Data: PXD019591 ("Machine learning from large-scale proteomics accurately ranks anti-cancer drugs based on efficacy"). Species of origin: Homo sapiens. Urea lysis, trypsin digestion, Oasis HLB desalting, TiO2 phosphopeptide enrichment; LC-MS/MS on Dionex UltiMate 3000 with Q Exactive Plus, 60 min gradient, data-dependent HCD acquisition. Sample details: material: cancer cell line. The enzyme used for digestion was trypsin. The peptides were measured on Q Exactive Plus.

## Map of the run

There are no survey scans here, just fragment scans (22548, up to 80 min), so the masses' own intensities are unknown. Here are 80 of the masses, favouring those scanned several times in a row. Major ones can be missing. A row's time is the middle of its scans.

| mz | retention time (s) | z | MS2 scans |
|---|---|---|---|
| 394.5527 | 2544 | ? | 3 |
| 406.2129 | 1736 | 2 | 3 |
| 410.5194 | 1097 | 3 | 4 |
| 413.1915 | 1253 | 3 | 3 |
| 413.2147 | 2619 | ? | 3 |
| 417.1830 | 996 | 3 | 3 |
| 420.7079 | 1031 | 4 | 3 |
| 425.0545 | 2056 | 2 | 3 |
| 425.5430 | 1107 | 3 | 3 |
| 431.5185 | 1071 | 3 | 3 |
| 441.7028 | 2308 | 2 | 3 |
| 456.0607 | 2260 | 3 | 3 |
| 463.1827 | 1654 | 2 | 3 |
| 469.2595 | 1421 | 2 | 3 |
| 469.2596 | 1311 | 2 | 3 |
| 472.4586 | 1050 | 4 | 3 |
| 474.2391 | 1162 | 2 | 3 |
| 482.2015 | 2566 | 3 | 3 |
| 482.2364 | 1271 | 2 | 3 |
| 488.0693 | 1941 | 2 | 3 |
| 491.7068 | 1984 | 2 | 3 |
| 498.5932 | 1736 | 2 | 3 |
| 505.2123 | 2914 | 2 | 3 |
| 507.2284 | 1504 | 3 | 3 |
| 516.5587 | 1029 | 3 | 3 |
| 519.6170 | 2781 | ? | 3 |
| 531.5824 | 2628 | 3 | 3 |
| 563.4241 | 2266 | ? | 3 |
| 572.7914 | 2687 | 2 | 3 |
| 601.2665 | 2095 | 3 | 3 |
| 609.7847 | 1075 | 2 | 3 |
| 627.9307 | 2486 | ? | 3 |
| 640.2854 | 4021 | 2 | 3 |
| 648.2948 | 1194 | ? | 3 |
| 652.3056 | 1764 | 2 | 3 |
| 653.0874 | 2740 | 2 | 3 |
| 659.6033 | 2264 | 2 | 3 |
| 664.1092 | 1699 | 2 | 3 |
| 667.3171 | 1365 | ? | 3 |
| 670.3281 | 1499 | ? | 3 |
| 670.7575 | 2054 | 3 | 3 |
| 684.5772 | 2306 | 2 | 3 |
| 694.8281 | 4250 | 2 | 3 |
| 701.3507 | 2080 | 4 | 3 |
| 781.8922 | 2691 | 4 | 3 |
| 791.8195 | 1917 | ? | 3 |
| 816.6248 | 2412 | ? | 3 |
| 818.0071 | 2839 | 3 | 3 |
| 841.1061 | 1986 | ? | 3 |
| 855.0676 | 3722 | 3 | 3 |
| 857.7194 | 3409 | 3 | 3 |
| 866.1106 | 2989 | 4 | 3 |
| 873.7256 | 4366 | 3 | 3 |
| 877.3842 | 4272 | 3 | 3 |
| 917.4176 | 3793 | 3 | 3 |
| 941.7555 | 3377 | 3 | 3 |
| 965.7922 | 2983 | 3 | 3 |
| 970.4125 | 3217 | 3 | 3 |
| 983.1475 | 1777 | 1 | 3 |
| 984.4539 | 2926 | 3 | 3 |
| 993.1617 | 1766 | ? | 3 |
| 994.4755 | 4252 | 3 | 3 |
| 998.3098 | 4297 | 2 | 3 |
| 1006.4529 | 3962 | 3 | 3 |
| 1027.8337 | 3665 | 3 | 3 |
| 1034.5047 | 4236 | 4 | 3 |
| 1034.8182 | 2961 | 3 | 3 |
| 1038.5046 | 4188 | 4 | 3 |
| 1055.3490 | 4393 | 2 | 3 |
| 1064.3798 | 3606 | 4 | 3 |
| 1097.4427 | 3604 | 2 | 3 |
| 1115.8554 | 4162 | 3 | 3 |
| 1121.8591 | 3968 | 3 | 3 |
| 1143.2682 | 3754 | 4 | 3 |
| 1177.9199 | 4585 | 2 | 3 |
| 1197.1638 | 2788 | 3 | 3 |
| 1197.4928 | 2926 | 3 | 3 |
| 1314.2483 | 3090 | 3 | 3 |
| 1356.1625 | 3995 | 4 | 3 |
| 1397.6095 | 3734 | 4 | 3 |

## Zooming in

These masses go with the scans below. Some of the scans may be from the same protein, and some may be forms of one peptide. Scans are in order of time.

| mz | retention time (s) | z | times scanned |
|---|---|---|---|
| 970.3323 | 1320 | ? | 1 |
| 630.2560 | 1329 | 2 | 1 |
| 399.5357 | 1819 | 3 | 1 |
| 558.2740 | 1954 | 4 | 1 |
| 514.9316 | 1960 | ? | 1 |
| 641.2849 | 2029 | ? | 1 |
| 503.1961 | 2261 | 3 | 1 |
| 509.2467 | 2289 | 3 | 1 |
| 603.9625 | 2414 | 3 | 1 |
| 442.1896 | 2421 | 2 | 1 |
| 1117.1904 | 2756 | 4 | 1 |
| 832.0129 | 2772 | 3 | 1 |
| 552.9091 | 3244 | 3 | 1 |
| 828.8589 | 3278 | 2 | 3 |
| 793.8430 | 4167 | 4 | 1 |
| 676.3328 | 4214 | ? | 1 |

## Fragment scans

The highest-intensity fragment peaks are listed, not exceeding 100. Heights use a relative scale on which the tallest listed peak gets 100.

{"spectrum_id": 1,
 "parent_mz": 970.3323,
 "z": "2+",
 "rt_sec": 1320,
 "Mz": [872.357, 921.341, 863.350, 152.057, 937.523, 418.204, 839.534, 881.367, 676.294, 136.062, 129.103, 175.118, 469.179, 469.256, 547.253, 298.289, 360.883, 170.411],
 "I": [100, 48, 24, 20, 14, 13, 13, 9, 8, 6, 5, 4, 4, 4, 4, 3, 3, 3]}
Candidate: KGS(ph)GS(ph)EQEGEDEEGGER (probable, 90%)
Assignments: y1 at 175.118 | y4 at 418.204 | y5 at 547.253 | y6 at 676.294 | precursor-H3PO4^2 at 921.341

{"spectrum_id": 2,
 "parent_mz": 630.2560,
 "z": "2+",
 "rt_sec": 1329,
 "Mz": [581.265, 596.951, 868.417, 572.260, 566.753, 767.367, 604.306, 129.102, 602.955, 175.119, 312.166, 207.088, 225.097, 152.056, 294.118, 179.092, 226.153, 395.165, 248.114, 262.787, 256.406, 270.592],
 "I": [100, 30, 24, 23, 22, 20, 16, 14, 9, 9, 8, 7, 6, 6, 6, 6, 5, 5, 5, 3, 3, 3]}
Candidate: SHS(ph)TYSSTPGR (possible, 55%) or S(ph)HSTYSSTPGR (possible, 45%)
Assignments (first sequence): y1 at 175.119 | b2-H2O at 207.088 | b2 at 225.097 | b3-H3PO4 at 294.118 | y3-NH3 at 312.166 | b4-H3PO4 at 395.165 | precursor-H3PO4^2 at 581.265 | y6 at 604.306 | y7 at 767.367 | y8 at 868.417

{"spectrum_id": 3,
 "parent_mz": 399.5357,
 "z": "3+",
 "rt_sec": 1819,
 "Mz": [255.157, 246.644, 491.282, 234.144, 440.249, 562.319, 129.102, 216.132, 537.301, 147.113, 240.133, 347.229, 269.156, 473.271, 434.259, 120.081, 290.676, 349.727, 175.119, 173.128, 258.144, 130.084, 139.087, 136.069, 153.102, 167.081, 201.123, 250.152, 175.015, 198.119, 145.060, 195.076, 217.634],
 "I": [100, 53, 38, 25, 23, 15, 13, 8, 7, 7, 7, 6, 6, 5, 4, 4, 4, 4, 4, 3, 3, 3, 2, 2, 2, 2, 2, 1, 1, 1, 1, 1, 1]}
Candidate: KELS(ph)PAGSISK (confident, 99%)
Assignments: y1-H2O at 129.102 | y1-NH3 at 130.084 | GS internal at 145.060 | y1 at 147.113 | SI-CO internal at 173.128 | SI internal at 201.123 | y2-H2O at 216.132 | y4^2 at 217.634 | y2 at 234.144 | b2-H2O at 240.133 | b2 at 258.144 | b5-H3PO4^2 at 269.156 | y3 at 347.229 | y4 at 434.259 | b4-H3PO4 at 440.249 | y5-H2O at 473.271 | y5 at 491.282 | b5-H3PO4 at 537.301 | y6 at 562.319

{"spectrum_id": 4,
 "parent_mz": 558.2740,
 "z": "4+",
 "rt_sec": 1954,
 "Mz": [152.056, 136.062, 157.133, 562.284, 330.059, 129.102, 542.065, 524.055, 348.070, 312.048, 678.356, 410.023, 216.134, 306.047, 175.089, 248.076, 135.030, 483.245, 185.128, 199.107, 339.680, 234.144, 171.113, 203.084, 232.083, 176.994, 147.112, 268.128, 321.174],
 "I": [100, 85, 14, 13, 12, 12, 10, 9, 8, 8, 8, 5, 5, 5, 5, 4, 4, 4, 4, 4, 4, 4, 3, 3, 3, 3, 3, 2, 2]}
Candidate: ALPTSKPEGSLHSS(ph)PVGPSSSK (possible, 40%) or ALPTSKPEGSLHS(ph)SPVGPSSSK (unlikely, 10%) or ALPTSKPEGS(ph)LHSSPVGPSSSK (unlikely, 5%)
Assignments (first sequence): y1-H2O at 129.102 | y1 at 147.112 | a2 at 157.133 | b2 at 185.128 | y2-H2O at 216.134 | y2 at 234.144 | y3 at 321.174 | y6 at 562.284

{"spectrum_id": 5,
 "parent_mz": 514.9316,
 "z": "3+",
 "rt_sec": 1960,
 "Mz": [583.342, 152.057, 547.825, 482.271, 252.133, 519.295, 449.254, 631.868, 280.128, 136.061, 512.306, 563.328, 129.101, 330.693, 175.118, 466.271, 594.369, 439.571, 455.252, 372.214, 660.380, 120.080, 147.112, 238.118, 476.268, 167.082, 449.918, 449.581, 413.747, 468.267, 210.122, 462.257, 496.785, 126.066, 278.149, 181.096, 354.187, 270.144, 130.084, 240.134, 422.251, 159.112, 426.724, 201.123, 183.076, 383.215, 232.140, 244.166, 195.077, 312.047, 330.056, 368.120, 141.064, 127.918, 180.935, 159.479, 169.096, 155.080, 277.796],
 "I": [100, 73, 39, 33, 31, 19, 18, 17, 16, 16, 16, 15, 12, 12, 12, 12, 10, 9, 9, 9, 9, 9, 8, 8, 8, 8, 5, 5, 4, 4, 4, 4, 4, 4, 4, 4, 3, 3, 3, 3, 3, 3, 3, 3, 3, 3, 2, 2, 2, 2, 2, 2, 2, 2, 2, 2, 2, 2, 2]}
Candidate: (ac)-AS(ph)PAASSVRPPRPK (confident, 99%)
Assignments: y1-H2O at 129.101 | y1-NH3 at 130.084 | y1 at 147.112 | b2-H3PO4 at 183.076 | PAA internal at 240.134 | y2 at 244.166 | b3-H3PO4 at 280.128 | precursor-H3PO4^3 at 482.271 | y9^2 at 512.306 | y10^2 at 547.825 | y11^2 at 583.342 | y5 at 594.369 | y12^2 at 631.868

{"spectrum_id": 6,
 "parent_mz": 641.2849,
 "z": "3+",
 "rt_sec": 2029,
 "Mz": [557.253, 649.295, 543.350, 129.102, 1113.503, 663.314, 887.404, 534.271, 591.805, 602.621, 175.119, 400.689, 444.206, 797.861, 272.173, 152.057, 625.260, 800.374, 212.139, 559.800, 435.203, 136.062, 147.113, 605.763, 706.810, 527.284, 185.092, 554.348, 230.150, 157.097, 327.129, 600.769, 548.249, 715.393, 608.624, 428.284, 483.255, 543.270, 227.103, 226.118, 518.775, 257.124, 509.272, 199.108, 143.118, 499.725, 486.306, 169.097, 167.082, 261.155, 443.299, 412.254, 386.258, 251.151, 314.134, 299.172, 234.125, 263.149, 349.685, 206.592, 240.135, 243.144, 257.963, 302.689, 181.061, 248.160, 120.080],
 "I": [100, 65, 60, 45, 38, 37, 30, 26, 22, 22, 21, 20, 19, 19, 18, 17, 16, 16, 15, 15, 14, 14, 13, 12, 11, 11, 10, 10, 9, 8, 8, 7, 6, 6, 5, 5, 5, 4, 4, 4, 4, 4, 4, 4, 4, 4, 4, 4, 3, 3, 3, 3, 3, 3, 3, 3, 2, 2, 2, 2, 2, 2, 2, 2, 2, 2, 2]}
Candidate: KTS(ph)IDPSPESHEVMER (confident, 98%)
Assignments: PS-CO internal at 157.097 | PS-H2O internal at 167.082 | y1 at 175.119 | PS internal at 185.092 | PE-CO internal at 199.108 | b2-H2O at 212.139 | PE internal at 227.103 | b2 at 230.150 | b3-H3PO4 at 299.172 | SPE internal at 314.134 | y6^2 at 400.689 | b4-H3PO4 at 412.254 | y3 at 435.203 | y7^2 at 444.206 | y8-H2O^2 at 499.725 | b5-H3PO4 at 527.284 | y4 at 534.271 | y9-H2O^2 at 548.249 | y9^2 at 557.253 | y10^2 at 600.769 | precursor-H3PO4^3 at 608.624 | b5 at 625.260 | y11^2 at 649.295 | y5 at 663.314 | y12^2 at 706.810 | y14-H3PO4^2 at 797.861 | y6 at 800.374 | y7 at 887.404 | y9 at 1113.503

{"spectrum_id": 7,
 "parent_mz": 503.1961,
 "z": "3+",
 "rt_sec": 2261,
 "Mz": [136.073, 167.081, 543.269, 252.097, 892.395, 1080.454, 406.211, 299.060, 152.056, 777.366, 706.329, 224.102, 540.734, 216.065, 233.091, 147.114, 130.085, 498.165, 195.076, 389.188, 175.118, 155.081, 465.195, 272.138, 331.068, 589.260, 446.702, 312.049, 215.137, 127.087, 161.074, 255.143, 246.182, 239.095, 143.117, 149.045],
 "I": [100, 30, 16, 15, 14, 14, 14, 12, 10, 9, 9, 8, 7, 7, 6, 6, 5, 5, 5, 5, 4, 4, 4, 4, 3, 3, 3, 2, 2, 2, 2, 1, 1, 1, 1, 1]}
Candidate: YS(ph)PGMDAYHC(cam)VK (probable, 95%)
Assignments: PG-CO internal at 127.087 | y1-NH3 at 130.085 | imm(Y) at 136.073 | y1 at 147.114 | PG internal at 155.081 | b2-H3PO4 at 233.091 | y2 at 246.182 | y4^2 at 272.138 | b2 at 331.068 | y6^2 at 389.188 | y3 at 406.211 | y7^2 at 446.702 | y9^2 at 540.734 | y4 at 543.269 | y10^2 at 589.260 | y5 at 706.329 | y6 at 777.366 | y7 at 892.395 | y9 at 1080.454

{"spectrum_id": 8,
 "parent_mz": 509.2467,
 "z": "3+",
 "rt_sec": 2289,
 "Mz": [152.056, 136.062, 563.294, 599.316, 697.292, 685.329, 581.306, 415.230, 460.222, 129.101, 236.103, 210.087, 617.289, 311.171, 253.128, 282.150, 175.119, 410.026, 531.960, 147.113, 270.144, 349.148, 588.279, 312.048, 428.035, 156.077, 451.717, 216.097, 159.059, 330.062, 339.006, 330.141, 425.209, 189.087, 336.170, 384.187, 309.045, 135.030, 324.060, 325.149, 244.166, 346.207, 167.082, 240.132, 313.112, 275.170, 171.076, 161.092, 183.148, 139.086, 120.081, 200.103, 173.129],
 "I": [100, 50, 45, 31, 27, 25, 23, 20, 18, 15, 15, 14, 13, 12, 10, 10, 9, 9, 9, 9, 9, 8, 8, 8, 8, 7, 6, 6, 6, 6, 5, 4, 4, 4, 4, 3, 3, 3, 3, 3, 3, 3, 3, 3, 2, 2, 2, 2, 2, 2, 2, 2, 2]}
Candidate: TSVSQNVIPS(ph)SAQK (possible, 45%) or TSVSQNVIPSS(ph)AQK (possible, 45%)
Assignments (first sequence): y1-H2O at 129.101 | y1 at 147.113 | a2 at 161.092 | b2-H2O at 171.076 | b2 at 189.087 | b3-H2O at 270.144 | y2 at 275.170 | SQN internal at 330.141 | y3 at 346.207 | y6^2 at 349.148 | y4-H2O at 415.230 | y6-H3PO4 at 599.316 | b6 at 617.289 | y6 at 697.292

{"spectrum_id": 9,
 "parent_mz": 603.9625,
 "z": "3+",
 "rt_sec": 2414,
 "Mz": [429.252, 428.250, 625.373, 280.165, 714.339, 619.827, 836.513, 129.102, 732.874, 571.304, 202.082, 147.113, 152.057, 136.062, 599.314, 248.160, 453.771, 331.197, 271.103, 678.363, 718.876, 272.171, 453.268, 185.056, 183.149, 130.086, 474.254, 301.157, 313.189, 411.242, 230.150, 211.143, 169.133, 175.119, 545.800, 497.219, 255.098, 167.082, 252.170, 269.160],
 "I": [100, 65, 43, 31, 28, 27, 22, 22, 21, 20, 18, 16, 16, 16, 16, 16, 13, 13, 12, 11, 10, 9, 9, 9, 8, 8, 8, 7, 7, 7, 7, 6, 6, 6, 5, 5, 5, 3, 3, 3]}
Candidate: DRVLDDVSIRS(ph)PETK (likely, 75%) or DRVLDDVS(ph)IRSPETK (unlikely, 15%)
Assignments (first sequence): y1-H2O at 129.102 | y1-NH3 at 130.086 | y1 at 147.113 | y2-H2O at 230.150 | y2 at 248.160 | y4 at 474.254 | precursor-H3PO4^3 at 571.304 | b5 at 599.314 | b11-H3PO4^2 at 619.827 | b6 at 714.339 | b13-H3PO4^2 at 732.874

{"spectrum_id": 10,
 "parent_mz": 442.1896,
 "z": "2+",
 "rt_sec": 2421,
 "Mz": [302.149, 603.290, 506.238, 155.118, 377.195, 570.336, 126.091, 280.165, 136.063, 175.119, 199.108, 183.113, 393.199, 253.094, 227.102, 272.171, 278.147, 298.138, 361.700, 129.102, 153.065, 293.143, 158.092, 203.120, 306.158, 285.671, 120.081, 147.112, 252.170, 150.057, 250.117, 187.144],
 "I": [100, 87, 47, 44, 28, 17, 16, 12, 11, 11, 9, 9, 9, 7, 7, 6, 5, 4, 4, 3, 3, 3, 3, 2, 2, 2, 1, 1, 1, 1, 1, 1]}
Candidate: S(ph)LPEAMR (confident, 99%)
Assignments: y1-NH3 at 158.092 | y1 at 175.119 | b2-H3PO4 at 183.113 | PE-CO internal at 199.108 | PE internal at 227.102 | a2 at 253.094 | b3-H3PO4 at 280.165 | y5-H2O^2 at 293.143 | PEA internal at 298.138 | y5^2 at 302.149 | y2 at 306.158 | y3 at 377.195 | precursor-H3PO4^2 at 393.199 | y4 at 506.238 | y5 at 603.290

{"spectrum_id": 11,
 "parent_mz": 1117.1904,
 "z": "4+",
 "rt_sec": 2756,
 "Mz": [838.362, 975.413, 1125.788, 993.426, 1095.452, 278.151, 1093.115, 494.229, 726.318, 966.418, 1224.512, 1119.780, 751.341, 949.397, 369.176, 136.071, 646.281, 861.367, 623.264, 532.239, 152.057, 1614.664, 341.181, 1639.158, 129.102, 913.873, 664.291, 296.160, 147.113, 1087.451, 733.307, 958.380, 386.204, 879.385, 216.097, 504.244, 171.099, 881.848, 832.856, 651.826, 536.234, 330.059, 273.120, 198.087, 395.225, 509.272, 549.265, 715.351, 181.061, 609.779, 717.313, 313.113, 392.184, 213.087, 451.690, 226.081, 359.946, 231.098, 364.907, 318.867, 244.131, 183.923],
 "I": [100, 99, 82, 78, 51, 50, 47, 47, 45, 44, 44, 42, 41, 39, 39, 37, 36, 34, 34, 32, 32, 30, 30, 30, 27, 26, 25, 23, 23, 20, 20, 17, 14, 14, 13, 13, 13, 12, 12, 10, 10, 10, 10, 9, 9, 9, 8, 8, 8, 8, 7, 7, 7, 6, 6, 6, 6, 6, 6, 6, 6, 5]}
Candidate: QSGLYDSQNPPTVNNC(cam)AQDRES(ph)PDGS(ph)YTEEQSQESEMK (likely, 65%) or QSGLYDSQNPPT(ph)VNNC(cam)AQDRESPDGS(ph)YTEEQSQESEMK (unlikely, 10%) or QSGLYDSQNPPTVNNC(cam)AQDRES(ph)PDGSYT(ph)EEQSQESEMK (unlikely, 5%)
Assignments (first sequence): y1-H2O at 129.102 | y1 at 147.113 | b2-H2O at 198.087 | PD internal at 213.087 | b2 at 216.097 | TE internal at 231.098 | b3 at 273.120 | y2 at 278.151 | PPT internal at 296.160 | b4-NH3 at 369.176 | b4 at 386.204 | PPTV internal at 395.225 | y4 at 494.229 | PPTVN internal at 509.272 | b5-NH3 at 532.239 | b5 at 549.265 | y5 at 623.264 | b6-H2O at 646.281 | b6 at 664.291 | b7-H2O at 733.307 | y6 at 751.341 | y7 at 838.362 | b8-H2O at 861.367 | b8 at 879.385 | y16-H3PO4^2 at 913.873 | y8-NH3 at 949.397 | y8 at 966.418 | b9-H2O at 975.413 | b9 at 993.426 | y9 at 1095.452 | y10 at 1224.512 | y14-H3PO4 at 1614.664

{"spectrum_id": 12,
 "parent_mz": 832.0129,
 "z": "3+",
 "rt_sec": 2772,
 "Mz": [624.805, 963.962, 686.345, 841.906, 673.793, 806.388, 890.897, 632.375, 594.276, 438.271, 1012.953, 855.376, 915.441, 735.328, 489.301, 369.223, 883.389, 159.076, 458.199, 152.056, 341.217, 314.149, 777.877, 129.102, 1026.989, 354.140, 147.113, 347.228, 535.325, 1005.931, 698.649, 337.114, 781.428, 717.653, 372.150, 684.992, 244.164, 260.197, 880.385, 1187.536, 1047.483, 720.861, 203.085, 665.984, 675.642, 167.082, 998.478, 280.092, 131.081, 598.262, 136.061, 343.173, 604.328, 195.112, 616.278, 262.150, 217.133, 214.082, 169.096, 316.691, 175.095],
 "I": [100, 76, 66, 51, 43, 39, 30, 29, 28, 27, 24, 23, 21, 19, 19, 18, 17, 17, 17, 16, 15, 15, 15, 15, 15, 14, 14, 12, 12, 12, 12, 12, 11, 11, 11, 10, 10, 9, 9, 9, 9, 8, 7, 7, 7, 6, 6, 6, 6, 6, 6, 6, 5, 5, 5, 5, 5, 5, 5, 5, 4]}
Candidate: TGSGS(ph)PFAGNS(ph)PAREGEQDAASLK (likely, 70%) or TGS(ph)GSPFAGNS(ph)PAREGEQDAASLK (unlikely, 25%)
Assignments (first sequence): y1-H2O at 129.102 | a2 at 131.081 | y1 at 147.113 | b2 at 159.076 | PA internal at 169.096 | y2 at 260.197 | REG internal at 343.173 | y3 at 347.228 | b5-H3PO4 at 372.150 | y5 at 489.301 | y6 at 604.328 | y13^2 at 686.345 | y14-H3PO4^2 at 720.861 | y15-H3PO4^2 at 777.877 | y16-H3PO4^2 at 806.388 | y17-H3PO4^2 at 841.906 | y16^2 at 855.376 | y17^2 at 890.897 | y18-H3PO4^2 at 915.441 | y19-H3PO4^2 at 963.962 | y19^2 at 1012.953 | y10 at 1047.483

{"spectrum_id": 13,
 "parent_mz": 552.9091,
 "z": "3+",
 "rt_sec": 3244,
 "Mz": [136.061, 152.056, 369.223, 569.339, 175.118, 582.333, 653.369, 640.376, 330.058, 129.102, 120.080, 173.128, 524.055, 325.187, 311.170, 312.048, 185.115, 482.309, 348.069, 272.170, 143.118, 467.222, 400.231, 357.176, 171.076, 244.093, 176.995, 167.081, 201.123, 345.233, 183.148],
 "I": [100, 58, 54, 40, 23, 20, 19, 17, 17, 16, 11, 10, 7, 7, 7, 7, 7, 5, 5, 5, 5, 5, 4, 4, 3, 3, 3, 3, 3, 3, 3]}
Candidate: S(ph)SSLQGMDMASLPPR (unlikely, 35%) or SSS(ph)LQGMDMASLPPR (unlikely, 30%) or SS(ph)SLQGMDMASLPPR (unlikely, 30%)
Assignments (first sequence): y1 at 175.118 | y3^2 at 185.115 | b3-H3PO4 at 244.093 | y2 at 272.170 | b4-H3PO4 at 357.176 | y3 at 369.223 | y4 at 482.309 | y5 at 569.339 | y6 at 640.376

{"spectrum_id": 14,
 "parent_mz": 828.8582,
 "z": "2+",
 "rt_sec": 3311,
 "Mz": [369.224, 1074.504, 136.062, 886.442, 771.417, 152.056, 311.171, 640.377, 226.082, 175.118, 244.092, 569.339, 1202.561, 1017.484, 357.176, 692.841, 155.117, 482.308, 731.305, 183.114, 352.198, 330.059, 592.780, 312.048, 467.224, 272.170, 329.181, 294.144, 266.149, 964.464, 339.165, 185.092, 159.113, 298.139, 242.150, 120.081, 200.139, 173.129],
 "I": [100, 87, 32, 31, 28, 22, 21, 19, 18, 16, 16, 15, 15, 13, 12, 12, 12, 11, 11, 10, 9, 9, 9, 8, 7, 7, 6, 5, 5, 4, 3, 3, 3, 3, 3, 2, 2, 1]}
Candidate: SSS(ph)LQGMDMASLPPR (likely, 70%) or SS(ph)SLQGMDMASLPPR (unlikely, 20%) or S(ph)SSLQGMDMASLPPR (unlikely, 10%)
Assignments (first sequence): y1 at 175.118 | LQ internal at 242.150 | b3-H3PO4 at 244.092 | y2 at 272.170 | y3-NH3 at 352.198 | b4-H3PO4 at 357.176 | y3 at 369.224 | y4 at 482.308 | y5 at 569.339 | y11-H2O^2 at 592.780 | y6 at 640.377 | y13-H3PO4^2 at 692.841 | y7 at 771.417 | y8 at 886.442 | y9 at 1017.484 | y10 at 1074.504 | y11 at 1202.561

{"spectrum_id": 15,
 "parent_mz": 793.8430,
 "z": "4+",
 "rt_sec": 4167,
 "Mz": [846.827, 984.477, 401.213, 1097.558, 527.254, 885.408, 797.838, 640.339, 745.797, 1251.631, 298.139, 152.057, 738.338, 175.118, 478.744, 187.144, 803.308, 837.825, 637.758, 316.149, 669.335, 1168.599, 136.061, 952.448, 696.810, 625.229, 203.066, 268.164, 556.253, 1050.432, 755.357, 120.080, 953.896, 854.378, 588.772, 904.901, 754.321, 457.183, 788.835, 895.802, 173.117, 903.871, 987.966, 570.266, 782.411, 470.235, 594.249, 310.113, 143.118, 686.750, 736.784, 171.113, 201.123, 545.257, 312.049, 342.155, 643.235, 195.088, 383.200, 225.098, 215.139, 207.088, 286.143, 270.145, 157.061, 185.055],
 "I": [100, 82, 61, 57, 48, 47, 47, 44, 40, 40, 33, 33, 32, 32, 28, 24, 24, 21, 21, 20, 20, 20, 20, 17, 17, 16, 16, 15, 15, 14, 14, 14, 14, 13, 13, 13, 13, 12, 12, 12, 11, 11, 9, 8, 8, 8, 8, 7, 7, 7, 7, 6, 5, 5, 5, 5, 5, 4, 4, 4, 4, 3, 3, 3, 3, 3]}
Candidate: DSLLDGHFVLATLSDTDSHS(ph)QDLGS(ph)PER (confident, 98%)
Assignments: imm(F) at 120.080 | LG-CO internal at 143.118 | LG internal at 171.113 | y1 at 175.118 | b2-H2O at 185.055 | TL-CO internal at 187.144 | GH internal at 195.088 | SL internal at 201.123 | b2 at 203.066 | SH-H2O internal at 207.088 | TL internal at 215.139 | SH internal at 225.098 | b3-H2O at 298.139 | DGH internal at 310.113 | b3 at 316.149 | GHF internal at 342.155 | y3-H2O at 383.200 | y3 at 401.213 | DGHF internal at 457.183 | y4-H3PO4 at 470.235 | y5-H3PO4 at 527.254 | y10-H3PO4^2 at 594.249 | y5 at 625.229 | y11-H3PO4^2 at 637.758 | y6-H3PO4 at 640.339 | y10^2 at 643.235 | y11^2 at 686.750 | b7 at 738.338 | y13-H3PO4^2 at 745.797 | y7-H3PO4 at 755.357 | y14-H3PO4^2 at 803.308 | y15-H3PO4^2 at 846.827 | b8 at 885.408 | y15^2 at 895.802 | y17-H3PO4^2 at 953.896 | b9 at 984.477 | y9-H3PO4 at 1050.432 | b10 at 1097.558 | b11 at 1168.599 | b12-H2O at 1251.631

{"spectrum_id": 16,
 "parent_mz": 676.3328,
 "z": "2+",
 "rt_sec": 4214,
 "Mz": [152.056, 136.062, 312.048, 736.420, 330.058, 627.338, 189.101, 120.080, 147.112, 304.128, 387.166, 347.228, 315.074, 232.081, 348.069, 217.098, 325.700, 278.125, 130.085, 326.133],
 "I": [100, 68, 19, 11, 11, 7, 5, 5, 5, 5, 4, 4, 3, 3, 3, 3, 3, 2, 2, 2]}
Candidate: S(ph)FSTLFLETVK (probable, 95%)
Assignments: imm(F) at 120.080 | y1-NH3 at 130.085 | y1 at 147.112 | b2-H3PO4 at 217.098 | b3-H3PO4 at 304.128 | b2 at 315.074 | y3 at 347.228 | precursor-H3PO4^2 at 627.338 | y6 at 736.420

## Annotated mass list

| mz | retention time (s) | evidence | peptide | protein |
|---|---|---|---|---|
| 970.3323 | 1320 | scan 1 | KGS(ph)GS(ph)EQEGEDEEGGER | CTR9 |
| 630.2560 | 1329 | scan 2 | SHS(ph)TYSSTPGR (site uncertain) | BPTF |
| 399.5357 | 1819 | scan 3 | KELS(ph)PAGSISK | PARN |
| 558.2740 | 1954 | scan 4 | ALPTSKPEGSLHSS(ph)PVGPSSSK (only a guess) | ZC3H4, if the peptide is right |
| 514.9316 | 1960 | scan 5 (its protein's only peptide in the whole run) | (ac)-AS(ph)PAASSVRPPRPK | PRKRIP1 (rests on one peptide) |
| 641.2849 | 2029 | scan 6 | KTS(ph)IDPSPESHEVMER | SGO2 |
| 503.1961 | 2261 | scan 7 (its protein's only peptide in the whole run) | YS(ph)PGMDAYHC(cam)VK | GFI1B (rests on one peptide) |
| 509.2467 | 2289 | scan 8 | TSVSQNVIPS(ph)SAQK (site uncertain) | CENPC |
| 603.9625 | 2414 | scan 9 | DRVLDDVSIRS(ph)PETK (site uncertain) | BPTF |
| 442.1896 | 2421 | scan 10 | S(ph)LPEAMR | AKNA |
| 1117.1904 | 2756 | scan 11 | QSGLYDSQNPPTVNNC(cam)AQDRES(ph)PDGS(ph)YTEEQSQESEMK (uncertain) | FNBP1, if the peptide is right |
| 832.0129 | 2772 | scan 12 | TGSGS(ph)PFAGNS(ph)PAREGEQDAASLK (site uncertain) | ZC3H4 |
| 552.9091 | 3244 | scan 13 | S(ph)SSLQGMDMASLPPR (site uncertain) | WDR33 |
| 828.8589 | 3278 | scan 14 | SSS(ph)LQGMDMASLPPR (site uncertain) | WDR33 |
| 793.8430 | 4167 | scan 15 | DSLLDGHFVLATLSDTDSHS(ph)QDLGS(ph)PER | RAD9A |
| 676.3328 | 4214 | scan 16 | S(ph)FSTLFLETVK | CENPC |

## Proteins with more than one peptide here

- Scans 2 and 9: 2 peptides of Nucleosome-remodeling factor subunit BPTF (BPTF, Q12830). These scans cover residues 196-206 and 1290-1304 of its 3046 residues.
- Scans 8 and 16: 2 peptides of Centromere protein C (CENPC, Q03188). These scans cover residues 167-180 and 261-271 of its 943 residues.